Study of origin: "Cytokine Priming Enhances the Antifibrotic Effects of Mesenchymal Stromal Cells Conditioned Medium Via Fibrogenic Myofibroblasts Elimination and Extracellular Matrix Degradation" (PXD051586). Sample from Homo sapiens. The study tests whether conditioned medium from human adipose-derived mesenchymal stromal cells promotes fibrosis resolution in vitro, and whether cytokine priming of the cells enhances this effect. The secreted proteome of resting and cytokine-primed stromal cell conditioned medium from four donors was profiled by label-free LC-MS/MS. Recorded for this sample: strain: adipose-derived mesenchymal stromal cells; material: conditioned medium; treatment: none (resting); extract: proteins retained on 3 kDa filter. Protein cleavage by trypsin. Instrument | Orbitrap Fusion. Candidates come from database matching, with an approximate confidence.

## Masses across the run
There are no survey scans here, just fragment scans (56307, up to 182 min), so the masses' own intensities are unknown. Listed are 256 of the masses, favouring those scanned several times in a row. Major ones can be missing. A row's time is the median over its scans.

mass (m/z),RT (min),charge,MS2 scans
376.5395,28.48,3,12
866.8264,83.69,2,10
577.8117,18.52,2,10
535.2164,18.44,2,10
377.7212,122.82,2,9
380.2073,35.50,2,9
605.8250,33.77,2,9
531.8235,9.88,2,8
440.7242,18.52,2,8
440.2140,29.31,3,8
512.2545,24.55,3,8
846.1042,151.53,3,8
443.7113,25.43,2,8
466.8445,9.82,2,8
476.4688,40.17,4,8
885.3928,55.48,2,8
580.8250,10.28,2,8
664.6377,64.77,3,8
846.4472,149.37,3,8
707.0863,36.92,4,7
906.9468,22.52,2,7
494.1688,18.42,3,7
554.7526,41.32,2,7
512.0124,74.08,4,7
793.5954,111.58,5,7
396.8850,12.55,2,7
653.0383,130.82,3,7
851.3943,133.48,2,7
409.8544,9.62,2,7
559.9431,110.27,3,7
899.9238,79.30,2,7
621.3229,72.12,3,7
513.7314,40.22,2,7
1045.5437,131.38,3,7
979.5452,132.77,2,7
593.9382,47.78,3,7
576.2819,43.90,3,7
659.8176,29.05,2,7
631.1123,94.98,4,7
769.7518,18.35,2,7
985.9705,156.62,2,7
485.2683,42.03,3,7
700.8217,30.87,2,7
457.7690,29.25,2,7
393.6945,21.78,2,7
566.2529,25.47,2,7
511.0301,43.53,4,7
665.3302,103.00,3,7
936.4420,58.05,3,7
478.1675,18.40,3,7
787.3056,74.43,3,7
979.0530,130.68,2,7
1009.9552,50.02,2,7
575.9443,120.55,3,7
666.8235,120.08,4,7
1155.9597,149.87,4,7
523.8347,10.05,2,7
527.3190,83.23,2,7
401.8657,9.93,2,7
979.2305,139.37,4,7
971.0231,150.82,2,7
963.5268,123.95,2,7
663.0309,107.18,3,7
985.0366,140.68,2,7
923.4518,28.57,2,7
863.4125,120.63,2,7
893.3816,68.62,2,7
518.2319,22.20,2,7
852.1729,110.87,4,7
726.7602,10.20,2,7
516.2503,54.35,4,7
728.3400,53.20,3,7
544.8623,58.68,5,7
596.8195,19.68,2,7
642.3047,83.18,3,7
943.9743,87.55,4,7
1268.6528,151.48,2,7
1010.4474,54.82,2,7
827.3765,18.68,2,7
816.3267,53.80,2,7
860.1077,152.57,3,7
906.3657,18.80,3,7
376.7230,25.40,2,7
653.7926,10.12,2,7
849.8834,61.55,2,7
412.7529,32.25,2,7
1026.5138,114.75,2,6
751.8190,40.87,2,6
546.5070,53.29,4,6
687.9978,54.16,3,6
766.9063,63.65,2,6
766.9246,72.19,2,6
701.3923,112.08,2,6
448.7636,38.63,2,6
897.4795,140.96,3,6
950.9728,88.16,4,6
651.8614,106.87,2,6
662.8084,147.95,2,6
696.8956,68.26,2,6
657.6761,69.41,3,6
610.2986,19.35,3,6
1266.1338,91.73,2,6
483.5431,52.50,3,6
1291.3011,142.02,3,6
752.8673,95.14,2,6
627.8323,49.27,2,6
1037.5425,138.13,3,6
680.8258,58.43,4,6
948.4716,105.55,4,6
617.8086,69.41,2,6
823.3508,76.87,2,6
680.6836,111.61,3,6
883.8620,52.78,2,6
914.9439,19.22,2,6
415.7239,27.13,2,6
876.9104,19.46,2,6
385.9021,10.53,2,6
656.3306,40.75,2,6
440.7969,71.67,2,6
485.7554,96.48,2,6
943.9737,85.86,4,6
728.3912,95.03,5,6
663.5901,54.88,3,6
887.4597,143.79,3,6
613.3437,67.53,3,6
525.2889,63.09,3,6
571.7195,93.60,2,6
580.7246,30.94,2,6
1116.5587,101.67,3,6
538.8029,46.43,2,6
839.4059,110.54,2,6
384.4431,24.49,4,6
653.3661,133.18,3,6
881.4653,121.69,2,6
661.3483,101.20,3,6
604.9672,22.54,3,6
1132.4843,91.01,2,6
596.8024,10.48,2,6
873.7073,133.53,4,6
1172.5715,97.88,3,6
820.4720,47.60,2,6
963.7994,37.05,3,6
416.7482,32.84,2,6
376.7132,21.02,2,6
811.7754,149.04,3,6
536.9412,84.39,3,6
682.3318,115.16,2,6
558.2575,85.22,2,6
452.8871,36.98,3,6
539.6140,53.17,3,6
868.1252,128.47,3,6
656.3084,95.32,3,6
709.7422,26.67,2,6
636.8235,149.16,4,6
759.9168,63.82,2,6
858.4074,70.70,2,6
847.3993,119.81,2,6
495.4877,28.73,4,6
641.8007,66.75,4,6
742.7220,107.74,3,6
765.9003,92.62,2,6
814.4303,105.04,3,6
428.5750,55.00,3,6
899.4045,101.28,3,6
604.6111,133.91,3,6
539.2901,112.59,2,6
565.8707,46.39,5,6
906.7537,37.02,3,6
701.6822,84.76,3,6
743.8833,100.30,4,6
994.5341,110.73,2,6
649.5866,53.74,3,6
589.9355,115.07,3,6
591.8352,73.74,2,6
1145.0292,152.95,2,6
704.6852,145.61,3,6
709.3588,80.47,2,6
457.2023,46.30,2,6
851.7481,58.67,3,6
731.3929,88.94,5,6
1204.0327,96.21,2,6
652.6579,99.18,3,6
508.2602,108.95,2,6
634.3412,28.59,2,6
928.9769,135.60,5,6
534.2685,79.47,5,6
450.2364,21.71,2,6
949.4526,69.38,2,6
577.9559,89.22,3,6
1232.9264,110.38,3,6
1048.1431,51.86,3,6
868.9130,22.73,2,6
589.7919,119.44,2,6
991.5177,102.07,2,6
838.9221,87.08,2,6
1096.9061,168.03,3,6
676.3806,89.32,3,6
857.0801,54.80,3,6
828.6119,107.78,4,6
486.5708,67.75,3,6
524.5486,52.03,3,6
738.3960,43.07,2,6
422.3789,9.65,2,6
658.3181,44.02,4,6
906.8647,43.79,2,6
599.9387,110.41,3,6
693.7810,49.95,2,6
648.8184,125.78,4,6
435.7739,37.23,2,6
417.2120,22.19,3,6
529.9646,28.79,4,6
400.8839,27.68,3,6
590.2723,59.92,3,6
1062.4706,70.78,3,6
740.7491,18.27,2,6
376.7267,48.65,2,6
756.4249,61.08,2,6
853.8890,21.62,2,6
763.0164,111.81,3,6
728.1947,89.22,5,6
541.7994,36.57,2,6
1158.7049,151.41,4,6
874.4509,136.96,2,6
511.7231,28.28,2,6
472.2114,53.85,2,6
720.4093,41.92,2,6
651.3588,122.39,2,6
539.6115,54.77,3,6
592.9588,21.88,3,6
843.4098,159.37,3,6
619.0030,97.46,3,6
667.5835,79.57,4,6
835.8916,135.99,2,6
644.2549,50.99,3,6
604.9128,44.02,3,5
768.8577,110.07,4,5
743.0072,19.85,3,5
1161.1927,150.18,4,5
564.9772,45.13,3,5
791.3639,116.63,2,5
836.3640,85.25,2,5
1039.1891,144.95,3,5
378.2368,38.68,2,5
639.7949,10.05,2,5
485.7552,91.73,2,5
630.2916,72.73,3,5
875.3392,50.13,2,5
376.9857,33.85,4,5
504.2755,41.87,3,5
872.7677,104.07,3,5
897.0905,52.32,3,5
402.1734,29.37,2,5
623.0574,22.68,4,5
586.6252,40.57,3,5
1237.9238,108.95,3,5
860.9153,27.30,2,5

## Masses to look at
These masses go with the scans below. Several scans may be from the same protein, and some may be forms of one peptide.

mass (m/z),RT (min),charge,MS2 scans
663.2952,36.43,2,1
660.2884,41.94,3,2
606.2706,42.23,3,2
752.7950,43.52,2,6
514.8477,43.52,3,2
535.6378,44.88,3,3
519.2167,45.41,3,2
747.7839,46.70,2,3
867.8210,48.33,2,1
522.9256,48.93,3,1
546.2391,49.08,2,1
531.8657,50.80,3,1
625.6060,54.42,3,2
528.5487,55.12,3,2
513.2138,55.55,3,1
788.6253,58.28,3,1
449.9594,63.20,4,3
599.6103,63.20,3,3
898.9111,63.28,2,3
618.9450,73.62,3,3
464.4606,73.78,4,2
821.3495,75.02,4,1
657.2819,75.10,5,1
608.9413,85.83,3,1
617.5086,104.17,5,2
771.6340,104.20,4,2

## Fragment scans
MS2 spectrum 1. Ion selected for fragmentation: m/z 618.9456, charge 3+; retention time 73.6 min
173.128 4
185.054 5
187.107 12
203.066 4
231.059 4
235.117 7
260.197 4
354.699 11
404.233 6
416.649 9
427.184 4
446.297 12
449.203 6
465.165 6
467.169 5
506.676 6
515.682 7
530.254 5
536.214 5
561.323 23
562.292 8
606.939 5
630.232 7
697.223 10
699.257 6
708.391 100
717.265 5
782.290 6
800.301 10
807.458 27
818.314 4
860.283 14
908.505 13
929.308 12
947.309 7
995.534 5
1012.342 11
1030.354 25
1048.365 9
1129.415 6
What it could be:
- DDPHAC(+58.01)YSTVFDK(+58.01)LK (0.75)
Source protein: Albumin (ALB, P02769, Bos taurus), a common contaminant, if the peptide is right
Labelled peaks: {"708.391": "y5", "807.458": "y6", "1030.354": "b9-H2O", "561.323": "y4", "860.283": "b7", "908.505": "y7", "446.297": "y3", "929.308": "b8-H2O", "354.699": "y5^2", "697.223": "b6", "1048.365": "b9", "235.117": "internal PH", "947.309": "b8", "515.682": "b9-H2O^2", "630.232": "internal PHAC(+58.01)Y", "404.233": "y6^2", "1129.415": "b10-H2O", "449.203": "internal FDK(+58.01)", "467.169": "internal PHAC(+58.01)", "717.265": "internal PHAC(+58.01)YS", "536.214": "b5", "995.534": "y8", "231.059": "b2", "260.197": "y2", "203.066": "a2"}

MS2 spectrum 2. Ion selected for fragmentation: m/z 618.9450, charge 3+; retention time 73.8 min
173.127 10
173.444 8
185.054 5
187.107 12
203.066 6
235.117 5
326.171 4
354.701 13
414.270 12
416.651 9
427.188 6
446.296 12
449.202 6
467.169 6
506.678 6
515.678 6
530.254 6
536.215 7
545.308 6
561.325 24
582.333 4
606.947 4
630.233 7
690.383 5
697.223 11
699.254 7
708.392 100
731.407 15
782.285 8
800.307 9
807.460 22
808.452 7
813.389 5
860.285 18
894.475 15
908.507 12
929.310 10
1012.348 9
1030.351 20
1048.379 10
What it could be:
- DDPHAC(+58.01)YSTVFDK(+58.01)LK (0.65)
- DDPHAC(+58.01)YSTVFDKLK(+58.01) (0.10)
Source protein: Albumin (ALB, P02769, Bos taurus), a common contaminant, if the peptide is right
Labelled peaks, taking the likeliest candidate: {"708.392": "y5", "561.325": "y4", "807.460": "y6", "1030.351": "b9-H2O", "860.285": "b7", "354.701": "y5^2", "446.296": "y3", "908.507": "y7", "697.223": "b6", "929.310": "b8-H2O", "630.233": "internal PHAC(+58.01)Y", "536.215": "b5", "515.678": "b9-H2O^2", "449.202": "internal FDK(+58.01)", "203.066": "a2", "467.169": "internal PHAC(+58.01)", "235.117": "internal PH", "690.383": "y5-H2O"}

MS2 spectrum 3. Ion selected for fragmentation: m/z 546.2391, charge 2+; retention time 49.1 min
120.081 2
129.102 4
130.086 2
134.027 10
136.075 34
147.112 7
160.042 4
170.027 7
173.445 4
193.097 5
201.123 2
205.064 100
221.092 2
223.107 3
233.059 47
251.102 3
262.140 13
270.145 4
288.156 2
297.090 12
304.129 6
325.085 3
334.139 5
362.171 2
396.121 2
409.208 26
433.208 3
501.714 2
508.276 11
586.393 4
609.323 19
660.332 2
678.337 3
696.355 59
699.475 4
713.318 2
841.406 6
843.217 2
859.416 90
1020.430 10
What it could be:
- AC(+58.01)YSTVFDK (0.99)
Source protein: Albumin (ALB, P02769, Bos taurus), a common contaminant
Labelled peaks: {"205.064": "a2", "859.416": "y7", "696.355": "y6", "233.059": "b2", "136.075": "imm(Y)", "409.208": "y3", "609.323": "y5", "262.140": "y2", "297.090": "internal C(+58.01)Y-CO", "508.276": "y4", "1020.430": "y8", "147.112": "y1", "841.406": "y7-H2O", "129.102": "y1-H2O", "270.145": "internal STV-H2O", "251.102": "internal YS", "223.107": "internal YS-CO", "325.085": "internal C(+58.01)Y", "120.081": "imm(F)", "396.121": "b3", "201.123": "internal TV", "501.714": "y8-H2O^2", "130.086": "y1-NH3", "362.171": "internal VFD", "288.156": "internal STV"}

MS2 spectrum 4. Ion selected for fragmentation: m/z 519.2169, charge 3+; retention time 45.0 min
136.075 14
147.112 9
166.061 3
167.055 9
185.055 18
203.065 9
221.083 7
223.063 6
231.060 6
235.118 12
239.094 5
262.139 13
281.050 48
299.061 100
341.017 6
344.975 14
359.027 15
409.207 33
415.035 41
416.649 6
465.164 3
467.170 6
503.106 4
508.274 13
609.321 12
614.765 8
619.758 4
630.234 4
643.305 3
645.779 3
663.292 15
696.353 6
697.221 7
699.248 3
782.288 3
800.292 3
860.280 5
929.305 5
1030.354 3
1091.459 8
Compared with scan 3, this peptide measures about 464.17 Da heavier. Recurring here: that scan's y1, y2, y3, y4, y5 and y6. Moved by the same mass: that scan's b2 to 697.221 (b6 here), b3 to 860.280 (b7 here).
What it could be:
- DDPHAC(+58.01)YSTVFDK (0.99)
Source protein: Albumin (ALB, P02769, Bos taurus), a common contaminant
Labelled peaks: {"409.207": "y3", "663.292": "y11^2", "136.075": "imm(Y)", "508.274": "y4", "262.139": "y2", "609.321": "y5", "203.065": "a2", "147.112": "y1", "1091.459": "y9", "614.765": "y10^2", "697.221": "b6", "696.353": "y6", "231.060": "b2", "467.170": "internal PHAC(+58.01)", "860.280": "b7", "929.305": "b8-H2O", "630.234": "internal PHAC(+58.01)Y", "1030.354": "b9-H2O"}

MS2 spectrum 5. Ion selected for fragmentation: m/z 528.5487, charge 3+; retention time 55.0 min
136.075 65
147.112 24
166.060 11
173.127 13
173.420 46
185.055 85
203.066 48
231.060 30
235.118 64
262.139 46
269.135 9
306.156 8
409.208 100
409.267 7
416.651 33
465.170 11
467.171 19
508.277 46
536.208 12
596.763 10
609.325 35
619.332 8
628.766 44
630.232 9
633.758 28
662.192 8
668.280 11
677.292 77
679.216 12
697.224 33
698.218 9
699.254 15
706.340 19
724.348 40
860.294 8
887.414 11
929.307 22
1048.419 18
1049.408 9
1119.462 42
Against scan 4, this peptide measures about 28.00 Da heavier. Recurring here: scan 4's b2, b6, b7, y1, y2, y3, y4 and y5. Shifted by that mass, divided by the ion's charge: that scan's y6 to 724.348, y9 to 1119.462, y10^2 to 628.766, y11^2 to 677.292.
What it could be:
- DDPHAC(+58.01)YS(+27.99)TVFDK (0.80)
- DDPHAC(+58.01)YST(+27.99)VFDK (0.10)
Source protein: Albumin (ALB, P02769, Bos taurus), a common contaminant
Labelled peaks, taking the likeliest candidate: {"409.208": "y3", "677.292": "y11^2", "136.075": "imm(Y)", "235.118": "internal PH", "203.066": "a2", "262.139": "y2", "508.277": "y4", "628.766": "y10^2", "1119.462": "y9", "724.348": "y6", "609.325": "y5", "697.224": "b6", "231.060": "b2", "147.112": "y1", "467.171": "internal PHAC(+58.01)", "706.340": "y6-H2O", "1048.419": "y8", "536.208": "b5", "679.216": "b6-H2O", "465.170": "b4", "887.414": "y7", "668.280": "y11-H2O^2", "630.232": "internal PHAC(+58.01)Y", "306.156": "internal PHA", "860.294": "b7"}

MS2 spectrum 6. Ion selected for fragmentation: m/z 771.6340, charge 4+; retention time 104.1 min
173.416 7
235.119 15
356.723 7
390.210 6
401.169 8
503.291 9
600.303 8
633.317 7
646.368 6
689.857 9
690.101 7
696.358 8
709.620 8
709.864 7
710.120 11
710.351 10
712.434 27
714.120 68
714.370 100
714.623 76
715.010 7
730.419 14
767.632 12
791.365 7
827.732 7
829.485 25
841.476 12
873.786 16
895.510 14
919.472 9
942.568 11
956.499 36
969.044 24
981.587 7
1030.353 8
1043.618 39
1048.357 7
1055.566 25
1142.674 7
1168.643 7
What it could be:
- DDPHAC(+58.01)YSTVFDKLKHLVDEPQNLIK (0.90)
Source protein: Albumin (ALB, P02769, Bos taurus), a common contaminant
Labelled peaks: {"714.370": "y24^4 isotope", "714.623": "y24^4 2nd isotope", "714.120": "y24^4", "956.499": "y8", "712.434": "y6", "1055.566": "y9", "829.485": "y14-NH3^2", "969.044": "y16^2", "873.786": "y22^3", "895.510": "y15^2", "841.476": "y7", "919.472": "y23^3", "689.857": "y23^4", "1030.353": "b9-H2O", "356.723": "y6^2", "791.365": "b20^3", "1048.357": "b9", "646.368": "y16^3"}

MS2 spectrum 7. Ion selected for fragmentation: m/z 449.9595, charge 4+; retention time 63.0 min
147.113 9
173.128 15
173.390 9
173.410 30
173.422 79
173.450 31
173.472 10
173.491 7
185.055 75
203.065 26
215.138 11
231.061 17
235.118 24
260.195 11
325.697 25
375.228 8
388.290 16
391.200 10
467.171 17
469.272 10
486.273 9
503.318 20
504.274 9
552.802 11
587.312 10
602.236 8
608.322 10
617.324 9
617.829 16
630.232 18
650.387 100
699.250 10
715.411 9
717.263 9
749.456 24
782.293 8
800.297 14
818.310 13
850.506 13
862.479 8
Against scan 4, the neutral mass is about 241.18 Da heavier. The peaks in common include scan 4's b2 and y1. Shifted by that mass: scan 4's y2 to 503.318 (y4 here), y3 to 650.387 (y5 here), y4 to 749.456 (y6 here), y5 to 850.506 (y7 here).
What it could be:
- DDPHAC(+58.01)YSTVFDKLK (0.99)
Source protein: Albumin (ALB, P02769, Bos taurus), a common contaminant
Labelled peaks: {"650.387": "y5", "203.065": "a2", "325.697": "y5^2", "749.456": "y6", "503.318": "y4", "630.232": "internal PHAC(+58.01)Y", "231.061": "b2", "467.171": "internal PHAC(+58.01)", "388.290": "y3", "850.506": "y7", "260.195": "y2", "469.272": "y8^2", "391.200": "internal FDK", "147.113": "y1", "717.263": "internal PHAC(+58.01)YS", "375.228": "y6^2"}

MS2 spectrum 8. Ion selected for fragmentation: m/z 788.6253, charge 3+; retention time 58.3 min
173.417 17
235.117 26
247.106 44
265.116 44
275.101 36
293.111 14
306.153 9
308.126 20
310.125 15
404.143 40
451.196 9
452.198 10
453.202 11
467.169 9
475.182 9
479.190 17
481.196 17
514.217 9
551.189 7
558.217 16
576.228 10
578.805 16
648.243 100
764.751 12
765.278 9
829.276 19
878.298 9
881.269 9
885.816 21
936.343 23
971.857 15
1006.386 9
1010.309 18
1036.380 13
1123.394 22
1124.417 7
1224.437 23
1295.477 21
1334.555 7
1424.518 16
What it could be:
- EYEATLEEC(+58.01)C(+58.01)AKDDPHAC(+58.01)Y (0.99)
Source protein: Albumin (ALB, P02769, Bos taurus), a common contaminant
Labelled peaks: {"648.243": "y5", "265.116": "a2", "404.143": "b3-H2O", "275.101": "b2-H2O", "235.117": "internal PH", "936.343": "y15^2", "885.816": "y14^2", "829.276": "y13^2", "971.857": "y16^2", "293.111": "b2", "1036.380": "y17^2", "764.751": "y12^2", "576.228": "b5-H2O", "306.153": "internal PHA", "467.169": "internal PHAC(+58.01)", "878.298": "y7", "475.182": "b4-H2O", "1006.386": "y8", "551.189": "y4"}

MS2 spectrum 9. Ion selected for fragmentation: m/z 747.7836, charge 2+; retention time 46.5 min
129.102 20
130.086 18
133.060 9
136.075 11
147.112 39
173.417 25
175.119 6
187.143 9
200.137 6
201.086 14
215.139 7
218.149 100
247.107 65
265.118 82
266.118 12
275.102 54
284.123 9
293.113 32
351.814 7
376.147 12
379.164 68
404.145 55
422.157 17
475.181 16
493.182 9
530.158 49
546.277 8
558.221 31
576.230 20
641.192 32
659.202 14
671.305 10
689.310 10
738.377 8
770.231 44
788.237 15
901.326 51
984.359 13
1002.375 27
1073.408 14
What it could be:
- EYEATLEEC(+47.98)C(+58.01)AK (0.90)
Source protein: Albumin (ALB, P02769, Bos taurus), a common contaminant
Labelled peaks: {"218.149": "y2", "265.118": "a2", "379.164": "y3", "404.145": "b3-H2O", "275.102": "b2-H2O", "901.326": "y7", "530.158": "y4", "770.231": "y6-H2O", "147.112": "y1", "293.113": "b2", "641.192": "y5-H2O", "1002.375": "y8", "129.102": "y1-H2O", "576.230": "b5-H2O", "130.086": "y1-NH3", "422.157": "b3", "475.181": "b4-H2O", "788.237": "y6", "1073.408": "y9", "659.202": "y5", "201.086": "internal EA", "984.359": "y8-H2O", "136.075": "imm(Y)", "689.310": "b6-H2O", "493.182": "y8-NH3^2", "187.143": "internal TL-CO", "215.139": "internal TL", "200.137": "y2-H2O"}

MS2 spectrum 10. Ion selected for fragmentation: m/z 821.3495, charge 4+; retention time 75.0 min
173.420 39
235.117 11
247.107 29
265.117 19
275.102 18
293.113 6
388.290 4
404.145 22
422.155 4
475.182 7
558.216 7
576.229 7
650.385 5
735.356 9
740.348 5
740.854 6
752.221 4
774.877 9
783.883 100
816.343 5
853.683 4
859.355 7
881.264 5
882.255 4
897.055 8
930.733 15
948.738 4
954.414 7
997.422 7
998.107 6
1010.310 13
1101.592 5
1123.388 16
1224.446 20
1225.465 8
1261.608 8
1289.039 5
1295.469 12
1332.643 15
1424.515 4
What it could be:
- EYEATLEEC(+58.01)C(+58.01)AKDDPHAC(+58.01)YSTVFDKLK (0.90)
Source protein: Albumin (ALB, P02769, Bos taurus), a common contaminant
Labelled peaks: {"783.883": "y13^2", "404.145": "b3-H2O", "265.117": "a2", "275.102": "b2-H2O", "1332.643": "y11", "930.733": "y23^3", "235.117": "internal PH", "774.877": "y13-H2O^2", "735.356": "y12^2", "1261.608": "y10", "897.055": "y22^3", "954.414": "y24^3", "859.355": "y21^3", "475.182": "b4-H2O", "997.422": "y25^3", "576.229": "b5-H2O", "293.113": "b2", "650.385": "y5", "816.343": "y20^3", "388.290": "y3", "422.155": "b3"}

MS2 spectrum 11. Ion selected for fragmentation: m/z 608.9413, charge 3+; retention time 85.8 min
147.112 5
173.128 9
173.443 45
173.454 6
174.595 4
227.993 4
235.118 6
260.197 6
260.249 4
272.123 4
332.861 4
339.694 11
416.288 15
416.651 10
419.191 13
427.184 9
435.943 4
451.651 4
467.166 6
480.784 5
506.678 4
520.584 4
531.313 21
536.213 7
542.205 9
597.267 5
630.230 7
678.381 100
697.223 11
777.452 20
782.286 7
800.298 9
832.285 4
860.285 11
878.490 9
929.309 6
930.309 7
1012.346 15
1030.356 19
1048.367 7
Compared with scan 7, this peptide measures about 27.99 Da heavier. Recurring here: scan 7's y1 and y2. Shifted by that mass, divided by the ion's charge: scan 7's y3 to 416.288, y4 to 531.313, y5 to 678.381, y5^2 to 339.694, y6 to 777.452.
What it could be:
- DDPHAC(+58.01)YSTVFDK(+27.99)LK (0.90)
Source protein: Albumin (ALB, P02769, Bos taurus), a common contaminant
Labelled peaks: {"678.381": "y5", "531.313": "y4", "777.452": "y6", "1030.356": "b9-H2O", "416.288": "y3", "419.191": "internal FDK(+27.99)", "339.694": "y5^2", "697.223": "b6", "860.285": "b7", "878.490": "y7", "536.213": "b5", "1048.367": "b9", "930.309": "b8-H2O isotope", "630.230": "internal PHAC(+58.01)Y", "260.197": "y2", "235.118": "internal PH", "929.309": "b8-H2O", "147.112": "y1", "272.123": "internal DK(+27.99)"}

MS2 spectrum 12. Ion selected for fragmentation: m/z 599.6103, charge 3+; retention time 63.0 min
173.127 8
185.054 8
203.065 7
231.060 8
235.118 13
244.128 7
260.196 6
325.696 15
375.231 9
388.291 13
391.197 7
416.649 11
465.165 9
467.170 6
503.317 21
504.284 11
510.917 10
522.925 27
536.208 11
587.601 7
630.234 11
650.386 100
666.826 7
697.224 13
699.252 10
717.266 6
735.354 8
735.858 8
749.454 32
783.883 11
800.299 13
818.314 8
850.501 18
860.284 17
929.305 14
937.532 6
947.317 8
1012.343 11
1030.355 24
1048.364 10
Same neutral mass as scan 7, at another charge and at about the same time. Recurring here: that scan's y2, y3, y4, y5, y5^2, y6, y6^2 and y7.
What it could be:
- DDPHAC(+58.01)YSTVFDKLK (0.99)
Source protein: Albumin (ALB, P02769, Bos taurus), a common contaminant
Labelled peaks: {"650.386": "y5", "749.454": "y6", "522.925": "y13^3", "1030.355": "b9-H2O", "503.317": "y4", "850.501": "y7", "860.284": "b7", "325.696": "y5^2", "929.305": "b8-H2O", "235.118": "internal PH", "697.224": "b6", "388.291": "y3", "783.883": "y13^2", "630.234": "internal PHAC(+58.01)Y", "536.208": "b5", "1048.364": "b9", "375.231": "y6^2", "735.858": "y12^2 isotope", "947.317": "b8", "231.060": "b2", "735.354": "y12^2", "203.065": "a2", "666.826": "y11^2", "391.197": "internal FDK", "244.128": "internal DK", "260.196": "y2", "717.266": "internal PHAC(+58.01)YS", "467.170": "internal PHAC(+58.01)", "937.532": "y8"}

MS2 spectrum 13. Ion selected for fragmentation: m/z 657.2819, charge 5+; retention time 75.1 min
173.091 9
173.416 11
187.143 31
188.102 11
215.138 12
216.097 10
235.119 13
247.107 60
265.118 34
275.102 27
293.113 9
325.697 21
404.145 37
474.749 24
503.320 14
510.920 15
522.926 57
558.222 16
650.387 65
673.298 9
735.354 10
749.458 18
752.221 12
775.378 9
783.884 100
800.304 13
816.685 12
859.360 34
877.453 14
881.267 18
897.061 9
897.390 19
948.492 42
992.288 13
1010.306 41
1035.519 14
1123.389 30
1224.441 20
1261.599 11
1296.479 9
The same neutral mass as scan 10, in a different charge state and at about the same time. Shared peaks include that scan's b2, y5, y10, y12^2, y13^2, y21^3 and y22^3.
What it could be:
- EYEATLEEC(+58.01)C(+58.01)AKDDPHAC(+58.01)YSTVFDKLK (0.90)
Source protein: Albumin (ALB, P02769, Bos taurus), a common contaminant
Labelled peaks: {"783.884": "y13^2", "650.387": "y5", "522.926": "y13^3", "404.145": "b3-H2O", "265.118": "a2", "859.360": "y21^3", "187.143": "internal TL-CO", "275.102": "b2-H2O", "325.697": "y5^2", "897.390": "y22^3 isotope", "749.458": "y6", "503.320": "y4", "235.119": "internal PH", "215.138": "internal TL", "1261.599": "y10", "735.354": "y12^2", "173.091": "internal AT", "293.113": "b2", "897.061": "y22^3", "775.378": "y13-NH3^2"}

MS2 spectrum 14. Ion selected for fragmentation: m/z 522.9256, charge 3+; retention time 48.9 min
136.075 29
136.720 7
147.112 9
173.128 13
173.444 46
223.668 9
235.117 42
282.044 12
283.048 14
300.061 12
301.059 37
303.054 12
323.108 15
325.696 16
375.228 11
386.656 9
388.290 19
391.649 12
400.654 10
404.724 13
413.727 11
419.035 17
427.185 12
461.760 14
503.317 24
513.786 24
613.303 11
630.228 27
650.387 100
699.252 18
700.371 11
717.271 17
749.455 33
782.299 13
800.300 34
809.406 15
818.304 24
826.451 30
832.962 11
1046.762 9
Compared with scan 7, the neutral mass is about 230.05 Da lighter. Shared peaks include that scan's y1, y3, y4, y5, y5^2, y6 and y6^2.
What it could be:
- PHAC(+58.01)YSTVFDKLK (0.99)
Source protein: Albumin (ALB, P02769, Bos taurus), a common contaminant
Labelled peaks: {"650.387": "y5", "235.117": "b2", "800.300": "b7-H2O", "749.455": "y6", "136.075": "imm(Y)", "630.228": "b5", "503.317": "y4", "818.304": "b7", "388.290": "y3", "699.252": "b6-H2O", "717.271": "b6", "325.696": "y5^2", "375.228": "y6^2", "400.654": "b7-H2O^2", "147.112": "y1"}

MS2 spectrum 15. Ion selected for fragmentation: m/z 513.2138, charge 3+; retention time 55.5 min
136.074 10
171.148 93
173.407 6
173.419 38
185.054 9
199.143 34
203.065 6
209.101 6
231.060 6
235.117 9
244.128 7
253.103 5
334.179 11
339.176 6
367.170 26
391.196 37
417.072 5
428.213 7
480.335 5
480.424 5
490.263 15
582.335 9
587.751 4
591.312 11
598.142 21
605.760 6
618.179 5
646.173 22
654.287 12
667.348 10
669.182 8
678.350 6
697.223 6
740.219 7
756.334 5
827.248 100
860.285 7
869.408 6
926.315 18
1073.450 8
Compared with scan 4, this peptide measures about 18.01 Da lighter. The peaks in common include scan 4's b2, b6 and b7. Shifted by that mass: that scan's y2 to 244.128, y3 to 391.196, y4 to 490.263, y5 to 591.312, y6 to 678.350.
What it could be:
- DDPHAC(+58.01)YSTVFD(-18.01)K (0.90)
Source protein: Albumin (ALB, P02769, Bos taurus), a common contaminant
Labelled peaks: {"391.196": "y3", "490.263": "y4", "654.287": "y11^2", "591.312": "y5", "136.074": "imm(Y)", "1073.450": "y9", "244.128": "y2", "860.285": "b7", "203.065": "a2", "605.760": "y10^2", "678.350": "y6", "697.223": "b6", "231.060": "b2"}

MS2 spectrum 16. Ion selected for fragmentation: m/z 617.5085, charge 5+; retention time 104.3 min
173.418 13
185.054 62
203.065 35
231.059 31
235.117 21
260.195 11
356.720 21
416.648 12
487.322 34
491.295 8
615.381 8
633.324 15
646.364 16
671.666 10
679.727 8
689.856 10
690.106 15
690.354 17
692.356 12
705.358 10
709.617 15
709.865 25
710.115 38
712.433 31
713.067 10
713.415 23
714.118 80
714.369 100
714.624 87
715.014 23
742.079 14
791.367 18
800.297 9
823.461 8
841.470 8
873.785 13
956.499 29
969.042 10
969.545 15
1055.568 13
Same neutral mass as scan 6, at another charge and at about the same time. The peaks in common include scan 6's y6, y6^2, y7, y8, y9, y16^2, y16^3 and y22^3.
What it could be:
- DDPHAC(+58.01)YSTVFDKLKHLVDEPQNLIK (0.90)
Source protein: Albumin (ALB, P02769, Bos taurus), a common contaminant
Labelled peaks: {"203.065": "a2", "487.322": "y4", "231.059": "b2", "712.433": "y6", "956.499": "y8", "356.720": "y6^2", "791.367": "b20^3", "646.364": "y16^3", "969.545": "y16^2 isotope", "742.079": "y19^3", "873.785": "y22^3", "1055.568": "y9", "260.195": "y2", "969.042": "y16^2", "713.067": "y18^3", "841.470": "y7", "615.381": "y5", "823.461": "y7-H2O"}

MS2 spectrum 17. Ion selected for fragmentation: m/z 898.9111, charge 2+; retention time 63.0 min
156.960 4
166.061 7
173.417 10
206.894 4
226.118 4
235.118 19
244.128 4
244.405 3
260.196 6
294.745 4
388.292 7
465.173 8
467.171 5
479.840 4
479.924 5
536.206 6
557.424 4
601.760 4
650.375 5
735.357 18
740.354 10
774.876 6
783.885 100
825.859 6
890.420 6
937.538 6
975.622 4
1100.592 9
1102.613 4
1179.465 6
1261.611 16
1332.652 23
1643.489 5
Same neutral mass as scan 12, at another charge and at about the same time. Recurring here: scan 12's b5, y2, y3, y8, y12^2 and y13^2.
What it could be:
- DDPHAC(+58.01)YSTVFDKLK (0.99)
Source protein: Albumin (ALB, P02769, Bos taurus), a common contaminant
Labelled peaks: {"783.885": "y13^2", "1332.652": "y11", "235.118": "internal PH", "735.357": "y12^2", "1261.611": "y10", "1100.592": "y9", "465.173": "b4", "388.292": "y3", "774.876": "y13-H2O^2", "825.859": "b14^2", "937.538": "y8", "260.196": "y2", "536.206": "b5", "467.171": "internal PHAC(+58.01)", "244.128": "internal DK"}

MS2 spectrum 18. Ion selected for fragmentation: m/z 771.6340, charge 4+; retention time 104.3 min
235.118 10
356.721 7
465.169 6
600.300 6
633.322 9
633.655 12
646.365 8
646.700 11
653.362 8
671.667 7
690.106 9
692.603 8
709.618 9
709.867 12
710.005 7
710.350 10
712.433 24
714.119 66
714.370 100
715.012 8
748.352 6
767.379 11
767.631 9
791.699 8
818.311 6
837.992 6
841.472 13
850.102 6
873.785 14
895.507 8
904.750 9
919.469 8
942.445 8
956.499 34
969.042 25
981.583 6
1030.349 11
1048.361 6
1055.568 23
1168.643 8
Same precursor as scan 6 and at about the same time. The peaks in common include scan 6's y8, y9, y15^2, y16^2, y16^3, y22^3, y23^3 and y24^4.
What it could be:
- DDPHAC(+58.01)YSTVFDKLKHLVDEPQNLIK (0.99)
Source protein: Albumin (ALB, P02769, Bos taurus), a common contaminant
Labelled peaks: {"714.370": "y24^4 isotope", "714.119": "y24^4", "956.499": "y8", "969.042": "y16^2", "712.433": "y6", "1055.568": "y9", "873.785": "y22^3", "841.472": "y7", "646.700": "y16^3 isotope", "1030.349": "b9-H2O", "767.379": "precursor-NH3^4", "235.118": "internal PH", "767.631": "precursor-NH3^4 isotope", "895.507": "y15^2", "646.365": "y16^3", "919.469": "y23^3", "653.362": "y11^2", "1168.643": "y10", "710.005": "b18^3", "356.721": "y6^2", "465.169": "b4", "1048.361": "b9", "837.992": "y14^2", "850.102": "y21^3", "748.352": "b19^3"}

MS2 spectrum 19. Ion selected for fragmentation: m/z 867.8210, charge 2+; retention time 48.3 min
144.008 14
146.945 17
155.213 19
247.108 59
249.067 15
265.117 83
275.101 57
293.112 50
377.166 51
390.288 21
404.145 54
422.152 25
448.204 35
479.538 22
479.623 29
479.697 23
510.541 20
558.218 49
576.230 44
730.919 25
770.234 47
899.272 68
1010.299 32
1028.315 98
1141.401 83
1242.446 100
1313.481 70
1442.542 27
Relative to scan 9, this peptide measures about 240.07 Da heavier. The peaks in common include that scan's b2 and b3. Shifted by that mass: scan 9's y4 to 770.234 (y6 here), y5 to 899.272 (y7 here), y6 to 1028.315 (y8 here), y7 to 1141.401 (y9 here), y8 to 1242.446 (y10 here).
What it could be:
- EYEATLEEC(+58.01)C(+58.01)AKDD (0.99)
Source protein: Albumin (ALB, P02769, Bos taurus), a common contaminant
Labelled peaks: {"1242.446": "y10", "1028.315": "y8", "265.117": "a2", "1141.401": "y9", "1313.481": "y11", "899.272": "y7", "275.101": "b2-H2O", "404.145": "b3-H2O", "377.166": "y3", "293.112": "b2", "770.234": "y6", "576.230": "b5-H2O", "448.204": "y4", "1010.299": "y8-H2O", "1442.542": "y12", "422.152": "b3"}

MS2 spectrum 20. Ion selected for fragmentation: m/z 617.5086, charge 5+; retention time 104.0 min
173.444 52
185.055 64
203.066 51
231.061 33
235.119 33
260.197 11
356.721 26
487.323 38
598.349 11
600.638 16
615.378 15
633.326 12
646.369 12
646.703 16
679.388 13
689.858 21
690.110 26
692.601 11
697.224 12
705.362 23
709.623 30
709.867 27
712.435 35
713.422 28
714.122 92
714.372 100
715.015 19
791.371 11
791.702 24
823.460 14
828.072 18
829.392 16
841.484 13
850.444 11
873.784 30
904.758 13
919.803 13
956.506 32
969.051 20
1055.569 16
Same neutral mass as scan 6, in a different charge state and at about the same time. Recurring here: that scan's y6, y6^2, y7, y8, y9, y16^2, y16^3 and y22^3.
What it could be:
- DDPHAC(+58.01)YSTVFDKLKHLVDEPQNLIK (0.90)
Source protein: Albumin (ALB, P02769, Bos taurus), a common contaminant
Labelled peaks: {"203.066": "a2", "487.323": "y4", "712.435": "y6", "231.061": "b2", "956.506": "y8", "873.784": "y22^3", "356.721": "y6^2", "791.702": "b20^3 isotope", "969.051": "y16^2", "646.703": "y16^3 isotope", "1055.569": "y9", "615.378": "y5", "823.460": "y7-H2O", "679.388": "y17^3", "841.484": "y7", "697.224": "b6", "646.369": "y16^3", "791.371": "b20^3", "598.349": "y5-NH3", "260.197": "y2"}

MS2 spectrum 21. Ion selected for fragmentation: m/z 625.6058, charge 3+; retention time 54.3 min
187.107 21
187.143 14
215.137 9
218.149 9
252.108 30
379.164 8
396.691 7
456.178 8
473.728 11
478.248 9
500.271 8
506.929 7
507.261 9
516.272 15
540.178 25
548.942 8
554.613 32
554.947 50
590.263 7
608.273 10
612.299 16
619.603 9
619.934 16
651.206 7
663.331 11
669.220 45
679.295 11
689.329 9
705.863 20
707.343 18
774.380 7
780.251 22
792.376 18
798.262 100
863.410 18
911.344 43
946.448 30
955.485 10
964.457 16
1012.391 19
What it could be:
- LAK(+58.01)EYEATLEEC(+58.01)C(+58.01)AK (0.70)
Source protein: Albumin (ALB, P02769, Bos taurus), a common contaminant, if the peptide is right
Labelled peaks: {"798.262": "y6", "669.220": "y5", "911.344": "y7", "946.448": "b8-H2O", "540.178": "y4", "780.251": "y6-H2O", "1012.391": "y8", "792.376": "b6", "863.410": "b7", "964.457": "b8", "619.934": "precursor-NH3^3", "187.143": "internal TL-CO", "663.331": "b5", "473.728": "b8-H2O^2", "218.149": "y2", "215.137": "internal TL", "619.603": "precursor-H2O^3", "500.271": "b4", "379.164": "y3", "456.178": "y7^2", "651.206": "y5-H2O", "396.691": "b6^2"}

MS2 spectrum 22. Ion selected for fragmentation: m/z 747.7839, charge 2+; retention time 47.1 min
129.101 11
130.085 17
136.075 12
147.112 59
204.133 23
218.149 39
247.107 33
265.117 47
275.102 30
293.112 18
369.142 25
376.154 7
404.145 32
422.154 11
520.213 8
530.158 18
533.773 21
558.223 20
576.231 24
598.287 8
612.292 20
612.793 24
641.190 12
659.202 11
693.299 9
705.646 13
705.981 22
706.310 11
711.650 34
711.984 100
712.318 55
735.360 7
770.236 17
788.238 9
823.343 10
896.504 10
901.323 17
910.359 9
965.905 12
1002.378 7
The same precursor as scan 9. A modification may sit on another residue here, which would move the fragments between the two sites. The peaks in common include scan 9's b3, y1, y2, y4, y5, y6, y7 and y8.
What it could be:
- EYEATLEEC(+58.01)C(+47.98)AK (0.90)
Source protein: Albumin (ALB, P02769, Bos taurus), a common contaminant
Labelled peaks: {"147.112": "y1", "265.117": "a2", "218.149": "y2", "404.145": "b3-H2O", "275.102": "b2-H2O", "369.142": "y3", "576.231": "b5-H2O", "530.158": "y4", "293.112": "b2", "770.236": "y6-H2O", "130.085": "y1-NH3", "901.323": "y7", "136.075": "imm(Y)", "641.190": "y5-H2O", "129.101": "y1-H2O", "659.202": "y5", "422.154": "b3", "788.238": "y6", "1002.378": "y8"}

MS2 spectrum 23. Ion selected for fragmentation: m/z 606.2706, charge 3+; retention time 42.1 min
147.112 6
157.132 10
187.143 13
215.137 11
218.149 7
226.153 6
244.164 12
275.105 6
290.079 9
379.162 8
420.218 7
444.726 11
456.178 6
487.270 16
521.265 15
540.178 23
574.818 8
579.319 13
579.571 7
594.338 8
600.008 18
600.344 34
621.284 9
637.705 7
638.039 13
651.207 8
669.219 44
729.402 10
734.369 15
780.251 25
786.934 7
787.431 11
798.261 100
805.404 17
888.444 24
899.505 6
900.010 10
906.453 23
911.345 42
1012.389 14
Relative to scan 9, the neutral mass is about 322.24 Da heavier. Recurring here: that scan's y1, y2 and y3.
What it could be:
- LAKEYEATLEEC(+58.01)C(+58.01)AK (0.99)
Source protein: Albumin (ALB, P02769, Bos taurus), a common contaminant
Labelled peaks: {"798.261": "y6", "669.219": "y5", "911.345": "y7", "780.251": "y6-H2O", "888.444": "b8-H2O", "906.453": "b8", "540.178": "y4", "805.404": "b7", "734.369": "b6", "1012.389": "y8", "187.143": "internal TL-CO", "215.137": "internal TL", "444.726": "b8-H2O^2", "157.132": "a2", "379.162": "y3", "651.207": "y5-H2O", "218.149": "y2", "147.112": "y1", "456.178": "y7^2"}

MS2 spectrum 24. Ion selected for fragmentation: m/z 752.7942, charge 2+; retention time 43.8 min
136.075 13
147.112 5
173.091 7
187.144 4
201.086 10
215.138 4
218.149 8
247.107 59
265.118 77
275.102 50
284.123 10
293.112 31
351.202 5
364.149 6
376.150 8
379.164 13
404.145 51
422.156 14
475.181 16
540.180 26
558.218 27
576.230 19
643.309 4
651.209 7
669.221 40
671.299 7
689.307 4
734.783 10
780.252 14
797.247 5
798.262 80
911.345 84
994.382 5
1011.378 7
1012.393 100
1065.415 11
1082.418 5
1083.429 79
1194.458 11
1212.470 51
Against scan 22, the neutral mass is about 10.02 Da heavier. Shared peaks include scan 22's b2, b3, y1 and y2. Moved by the same mass: that scan's y3 to 379.164, y4 to 540.180, y5 to 669.221, y6 to 798.262, y7 to 911.345.
What it could be:
- EYEATLEEC(+58.01)C(+58.01)AK (0.99)
Source protein: Albumin (ALB, P02769, Bos taurus), a common contaminant
Labelled peaks: {"1012.393": "y8", "911.345": "y7", "798.262": "y6", "1083.429": "y9", "265.118": "a2", "404.145": "b3-H2O", "1212.470": "y10", "275.102": "b2-H2O", "669.221": "y5", "293.112": "b2", "540.180": "y4", "576.230": "b5-H2O", "475.181": "b4-H2O", "780.252": "y6-H2O", "422.156": "b3", "136.075": "imm(Y)", "379.164": "y3", "1194.458": "y10-H2O", "1065.415": "y9-H2O", "201.086": "internal EA", "218.149": "y2", "173.091": "internal AT", "651.209": "y5-H2O", "364.149": "internal YEA", "994.382": "y8-H2O", "147.112": "y1", "215.138": "internal TL", "689.307": "b6-H2O", "187.144": "internal TL-CO"}

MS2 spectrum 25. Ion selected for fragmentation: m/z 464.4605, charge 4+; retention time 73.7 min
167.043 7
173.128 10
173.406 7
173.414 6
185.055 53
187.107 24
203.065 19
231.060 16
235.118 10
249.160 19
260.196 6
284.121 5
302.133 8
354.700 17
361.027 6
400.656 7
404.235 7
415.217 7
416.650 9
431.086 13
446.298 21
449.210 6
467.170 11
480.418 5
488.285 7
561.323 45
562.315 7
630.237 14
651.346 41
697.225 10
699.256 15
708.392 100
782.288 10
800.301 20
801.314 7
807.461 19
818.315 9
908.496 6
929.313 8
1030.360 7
Relative to scan 12, this peptide measures about 58.00 Da heavier. Shared peaks include scan 12's b2, b6 and y2. Moved by the same mass, divided by the ion's charge: that scan's y3 to 446.298, y4 to 561.323, y5 to 708.392, y5^2 to 354.700, y6 to 807.461.
What it could be:
- DDPHAC(+58.01)YSTVFDK(+58.01)LK (0.75)
Source protein: Albumin (ALB, P02769, Bos taurus), a common contaminant, if the peptide is right
Labelled peaks: {"708.392": "y5", "561.323": "y4", "446.298": "y3", "807.461": "y6", "203.065": "a2", "354.700": "y5^2", "231.060": "b2", "630.237": "internal PHAC(+58.01)Y", "467.170": "internal PHAC(+58.01)", "235.118": "internal PH", "697.225": "b6", "929.313": "b8-H2O", "302.133": "internal DK(+58.01)", "415.217": "internal DK(+58.01)L", "404.235": "y6^2", "1030.360": "b9-H2O", "260.196": "y2"}

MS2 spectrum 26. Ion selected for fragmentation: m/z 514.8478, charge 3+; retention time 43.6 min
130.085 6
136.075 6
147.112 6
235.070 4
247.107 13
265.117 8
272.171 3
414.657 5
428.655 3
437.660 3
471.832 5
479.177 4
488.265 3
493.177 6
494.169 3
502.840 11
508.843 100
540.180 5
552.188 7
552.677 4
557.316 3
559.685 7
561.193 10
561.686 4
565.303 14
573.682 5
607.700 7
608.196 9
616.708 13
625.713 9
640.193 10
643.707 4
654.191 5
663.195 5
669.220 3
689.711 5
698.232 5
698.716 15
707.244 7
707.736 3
Compared with scan 24, this peptide measures about 37.95 Da heavier. The peaks in common include that scan's y1, y4 and y5.
What it could be:
- EYEATLEEC(+58.01)C(+58.01)AK, carrying a calcium ion in place of two protons (+37.947 Da) at an undetermined site (0.90)
Source protein: Albumin (ALB, P02769, Bos taurus), a common contaminant
Labelled peaks: {"508.843": "precursor-H2O^3", "616.708": "y10-H2O^2", "561.193": "y9^2", "625.713": "y10^2", "265.117": "a2", "707.244": "y11^2", "552.188": "y9-H2O^2", "136.075": "imm(Y)", "147.112": "y1", "130.085": "y1-NH3", "540.180": "y4", "698.232": "y11-H2O^2", "471.832": "y11^3", "552.677": "y9-NH3^2", "669.220": "y5"}

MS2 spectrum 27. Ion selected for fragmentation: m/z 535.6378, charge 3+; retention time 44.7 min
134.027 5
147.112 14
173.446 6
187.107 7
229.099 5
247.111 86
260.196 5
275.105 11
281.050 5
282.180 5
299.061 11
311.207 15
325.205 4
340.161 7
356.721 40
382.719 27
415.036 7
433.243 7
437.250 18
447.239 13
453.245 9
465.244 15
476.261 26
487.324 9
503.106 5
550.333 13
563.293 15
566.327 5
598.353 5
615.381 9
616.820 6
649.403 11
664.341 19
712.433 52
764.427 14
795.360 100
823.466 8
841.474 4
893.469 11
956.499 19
Relative to scan 16, this peptide measures about 1478.61 Da lighter. The peaks in common include that scan's y2, y4, y5, y6, y6^2, y7 and y8.
What it could be:
- LK(+58.01)HLVDEPQNLIK (0.70)
Source protein: Albumin (ALB, P02769, Bos taurus), a common contaminant, if the peptide is right
Labelled peaks: {"712.433": "y6", "356.721": "y6^2", "382.719": "b6^2", "956.499": "y8", "437.250": "b3", "465.244": "internal HLVD", "764.427": "b6", "147.112": "y1", "550.333": "b4", "447.239": "b7^2", "893.469": "b7", "649.403": "b5", "453.245": "internal PQNL", "615.381": "y5", "487.324": "y4", "823.466": "y7-H2O", "340.161": "internal PQN", "616.820": "b10^2", "598.353": "y5-NH3", "566.327": "internal PQNLI", "260.196": "y2", "282.180": "b2-H2O", "325.205": "b5^2", "841.474": "y7"}

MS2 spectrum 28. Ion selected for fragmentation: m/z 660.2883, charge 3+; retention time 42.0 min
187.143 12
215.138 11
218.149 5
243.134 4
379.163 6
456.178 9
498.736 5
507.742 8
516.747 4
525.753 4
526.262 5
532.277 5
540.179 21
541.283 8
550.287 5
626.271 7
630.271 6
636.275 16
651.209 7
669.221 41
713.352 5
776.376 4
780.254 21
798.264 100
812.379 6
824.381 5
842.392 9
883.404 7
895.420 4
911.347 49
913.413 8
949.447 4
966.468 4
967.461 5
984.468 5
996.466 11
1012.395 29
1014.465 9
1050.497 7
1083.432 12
Compared with scan 23, this peptide measures about 162.05 Da heavier. Recurring here: that scan's y2, y3, y4, y5, y6, y7, y7^2 and y8. Moved by the same mass: scan 23's b7 to 967.461.
What it could be:
- LAK(+162.05)EYEATLEEC(+58.01)C(+58.01)AK (0.90)
Source protein: Albumin (ALB, P02769, Bos taurus), a common contaminant
Labelled peaks: {"798.264": "y6", "911.347": "y7", "669.221": "y5", "1012.395": "y8", "780.254": "y6-H2O", "540.179": "y4", "1083.432": "y9", "187.143": "internal TL-CO", "215.138": "internal TL", "456.178": "y7^2", "651.209": "y5-H2O", "1050.497": "b8-H2O", "379.163": "y3", "218.149": "y2", "967.461": "b7", "949.447": "b7-H2O", "525.753": "b8-H2O^2", "243.134": "internal LE"}

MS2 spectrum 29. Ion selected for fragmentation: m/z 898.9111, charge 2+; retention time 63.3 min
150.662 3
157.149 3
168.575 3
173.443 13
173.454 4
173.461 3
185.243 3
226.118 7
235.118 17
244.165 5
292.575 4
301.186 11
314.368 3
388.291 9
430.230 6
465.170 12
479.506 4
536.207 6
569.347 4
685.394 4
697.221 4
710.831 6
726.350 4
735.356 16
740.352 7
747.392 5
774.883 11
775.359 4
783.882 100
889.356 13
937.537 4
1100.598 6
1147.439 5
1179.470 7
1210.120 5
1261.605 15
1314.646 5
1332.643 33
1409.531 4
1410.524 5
The same precursor as scan 17 and at about the same time. Recurring here: that scan's b5, y3, y8, y9, y10, y11, y12^2 and y13^2.
What it could be:
- DDPHAC(+58.01)YSTVFDKLK (0.99)
Source protein: Albumin (ALB, P02769, Bos taurus), a common contaminant
Labelled peaks: {"783.882": "y13^2", "1332.643": "y11", "235.118": "internal PH", "735.356": "y12^2", "1261.605": "y10", "465.170": "b4", "774.883": "y13-H2O^2", "388.291": "y3", "1100.598": "y9", "536.207": "b5", "1410.524": "b12 isotope", "1147.439": "b10", "1314.646": "y11-H2O", "937.537": "y8", "775.359": "y13-NH3^2", "1409.531": "b12", "697.221": "b6", "726.350": "y12-H2O^2"}

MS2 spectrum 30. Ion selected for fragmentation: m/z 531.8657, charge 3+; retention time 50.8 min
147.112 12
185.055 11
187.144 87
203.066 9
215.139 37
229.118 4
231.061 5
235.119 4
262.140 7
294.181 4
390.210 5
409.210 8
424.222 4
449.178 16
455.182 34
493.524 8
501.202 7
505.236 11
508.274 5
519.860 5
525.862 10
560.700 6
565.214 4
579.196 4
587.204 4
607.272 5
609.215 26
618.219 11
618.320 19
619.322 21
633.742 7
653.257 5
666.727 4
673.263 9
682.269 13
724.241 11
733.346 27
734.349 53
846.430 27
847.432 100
What it could be: unknown

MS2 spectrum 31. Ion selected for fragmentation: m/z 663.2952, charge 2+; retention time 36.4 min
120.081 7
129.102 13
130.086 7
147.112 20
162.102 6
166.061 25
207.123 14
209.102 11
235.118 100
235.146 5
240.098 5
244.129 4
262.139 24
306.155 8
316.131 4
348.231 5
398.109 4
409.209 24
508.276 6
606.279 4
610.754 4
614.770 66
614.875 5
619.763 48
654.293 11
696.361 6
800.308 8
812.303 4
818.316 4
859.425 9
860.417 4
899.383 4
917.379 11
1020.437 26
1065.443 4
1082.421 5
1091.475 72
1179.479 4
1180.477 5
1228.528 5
Against scan 4, this peptide measures about 230.05 Da lighter. Recurring here: that scan's y1, y2, y3, y4, y6, y9 and y10^2.
What it could be:
- PHAC(+58.01)YSTVFDK (0.99)
Source protein: Albumin (ALB, P02769, Bos taurus), a common contaminant
Labelled peaks: {"235.118": "b2", "1091.475": "y9", "614.770": "y10^2", "1020.437": "y8", "262.139": "y2", "409.209": "y3", "147.112": "y1", "207.123": "a2", "129.102": "y1-H2O", "654.293": "precursor-H2O^2", "917.379": "b8", "209.102": "internal HA", "859.425": "y7", "306.155": "b3", "800.308": "b7-H2O", "130.086": "y1-NH3", "120.081": "imm(F)", "508.276": "y4", "696.361": "y6", "1180.477": "b10 isotope", "1228.528": "y10", "1179.479": "b10", "818.316": "b7", "899.383": "b8-H2O", "244.129": "y2-H2O"}

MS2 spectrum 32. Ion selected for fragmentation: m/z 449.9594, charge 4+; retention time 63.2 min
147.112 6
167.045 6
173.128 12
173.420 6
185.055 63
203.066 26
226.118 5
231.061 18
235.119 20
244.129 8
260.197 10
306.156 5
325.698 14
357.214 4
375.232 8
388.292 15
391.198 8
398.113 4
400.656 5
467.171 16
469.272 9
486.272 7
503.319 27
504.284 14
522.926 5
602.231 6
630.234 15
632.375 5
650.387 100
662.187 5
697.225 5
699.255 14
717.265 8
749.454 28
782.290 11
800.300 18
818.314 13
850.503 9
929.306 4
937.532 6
Same precursor as scan 7 and at about the same time. The peaks in common include scan 7's y3, y4, y5, y5^2, y6, y6^2, y7 and y8^2.
What it could be:
- DDPHAC(+58.01)YSTVFDKLK (0.99)
Source protein: Albumin (ALB, P02769, Bos taurus), a common contaminant
Labelled peaks: {"650.387": "y5", "749.454": "y6", "503.319": "y4", "203.066": "a2", "235.119": "internal PH", "231.061": "b2", "467.171": "internal PHAC(+58.01)", "388.292": "y3", "630.234": "internal PHAC(+58.01)Y", "504.284": "internal FDKL", "325.698": "y5^2", "260.197": "y2", "850.503": "y7", "469.272": "y8^2", "375.232": "y6^2", "391.198": "internal FDK", "244.129": "internal DK", "717.265": "internal PHAC(+58.01)YS", "147.112": "y1", "937.532": "y8", "522.926": "y13^3", "632.375": "y5-H2O", "306.156": "internal PHA", "697.225": "b6", "357.214": "internal DKL", "929.306": "b8-H2O"}

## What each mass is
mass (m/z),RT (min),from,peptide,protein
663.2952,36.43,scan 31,PHAC(+58.01)YSTVFDK,"ALB of Bos taurus, a contaminant"
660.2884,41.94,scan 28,LAK(+162.05)EYEATLEEC(+58.01)C(+58.01)AK,"ALB of Bos taurus, a contaminant"
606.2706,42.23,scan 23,LAKEYEATLEEC(+58.01)C(+58.01)AK,"ALB of Bos taurus, a contaminant"
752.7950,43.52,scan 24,EYEATLEEC(+58.01)C(+58.01)AK,"ALB of Bos taurus, a contaminant"
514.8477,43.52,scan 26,EYEATLEEC(+58.01)C(+58.01)AK with a calcium ion in place of two protons (+37.947 Da) (unlocalised),"ALB of Bos taurus, a contaminant"
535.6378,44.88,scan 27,LK(+58.01)HLVDEPQNLIK (uncertain),"ALB of Bos taurus, a contaminant, if the peptide is right"
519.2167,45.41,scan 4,DDPHAC(+58.01)YSTVFDK,"ALB of Bos taurus, a contaminant"
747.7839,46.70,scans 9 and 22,EYEATLEEC(+47.98)C(+58.01)AK,"ALB of Bos taurus, a contaminant"
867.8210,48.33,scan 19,EYEATLEEC(+58.01)C(+58.01)AKDD,"ALB of Bos taurus, a contaminant"
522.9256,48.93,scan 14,PHAC(+58.01)YSTVFDKLK,"ALB of Bos taurus, a contaminant"
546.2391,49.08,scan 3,AC(+58.01)YSTVFDK,"ALB of Bos taurus, a contaminant"
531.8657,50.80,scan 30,no label,-
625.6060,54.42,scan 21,LAK(+58.01)EYEATLEEC(+58.01)C(+58.01)AK (uncertain),"ALB of Bos taurus, a contaminant, if the peptide is right"
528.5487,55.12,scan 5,DDPHAC(+58.01)YS(+27.99)TVFDK (site uncertain),"ALB of Bos taurus, a contaminant"
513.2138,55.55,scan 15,DDPHAC(+58.01)YSTVFD(-18.01)K,"ALB of Bos taurus, a contaminant"
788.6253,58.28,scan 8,EYEATLEEC(+58.01)C(+58.01)AKDDPHAC(+58.01)Y,"ALB of Bos taurus, a contaminant"
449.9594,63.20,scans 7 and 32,DDPHAC(+58.01)YSTVFDKLK,"ALB of Bos taurus, a contaminant"
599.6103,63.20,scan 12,DDPHAC(+58.01)YSTVFDKLK,"ALB of Bos taurus, a contaminant"
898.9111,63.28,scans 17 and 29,DDPHAC(+58.01)YSTVFDKLK,"ALB of Bos taurus, a contaminant"
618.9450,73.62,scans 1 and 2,DDPHAC(+58.01)YSTVFDK(+58.01)LK (uncertain),"ALB of Bos taurus, a contaminant, if the peptide is right"
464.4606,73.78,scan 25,DDPHAC(+58.01)YSTVFDK(+58.01)LK (uncertain),"ALB of Bos taurus, a contaminant, if the peptide is right"
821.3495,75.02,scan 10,EYEATLEEC(+58.01)C(+58.01)AKDDPHAC(+58.01)YSTVFDKLK,"ALB of Bos taurus, a contaminant"
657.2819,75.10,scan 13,EYEATLEEC(+58.01)C(+58.01)AKDDPHAC(+58.01)YSTVFDKLK,"ALB of Bos taurus, a contaminant"
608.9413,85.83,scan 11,DDPHAC(+58.01)YSTVFDK(+27.99)LK,"ALB of Bos taurus, a contaminant"
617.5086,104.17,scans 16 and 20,DDPHAC(+58.01)YSTVFDKLKHLVDEPQNLIK,"ALB of Bos taurus, a contaminant"
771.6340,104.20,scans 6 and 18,DDPHAC(+58.01)YSTVFDKLKHLVDEPQNLIK,"ALB of Bos taurus, a contaminant"

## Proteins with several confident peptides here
- Scans 3, 4, 5, 6, 7, 8, 9, 10, 11, 12, 13, 14, 15, 16, 17, 18, 19, 20, 22, 23, 24, 26, 28, 29, 31 and 32: 11 peptides of Albumin (ALB, P02769, Bos taurus), a common contaminant. These scans cover residues 372-412 of its 607 residues. Scans 1, 2, 21, 25 and 27 may belong here too.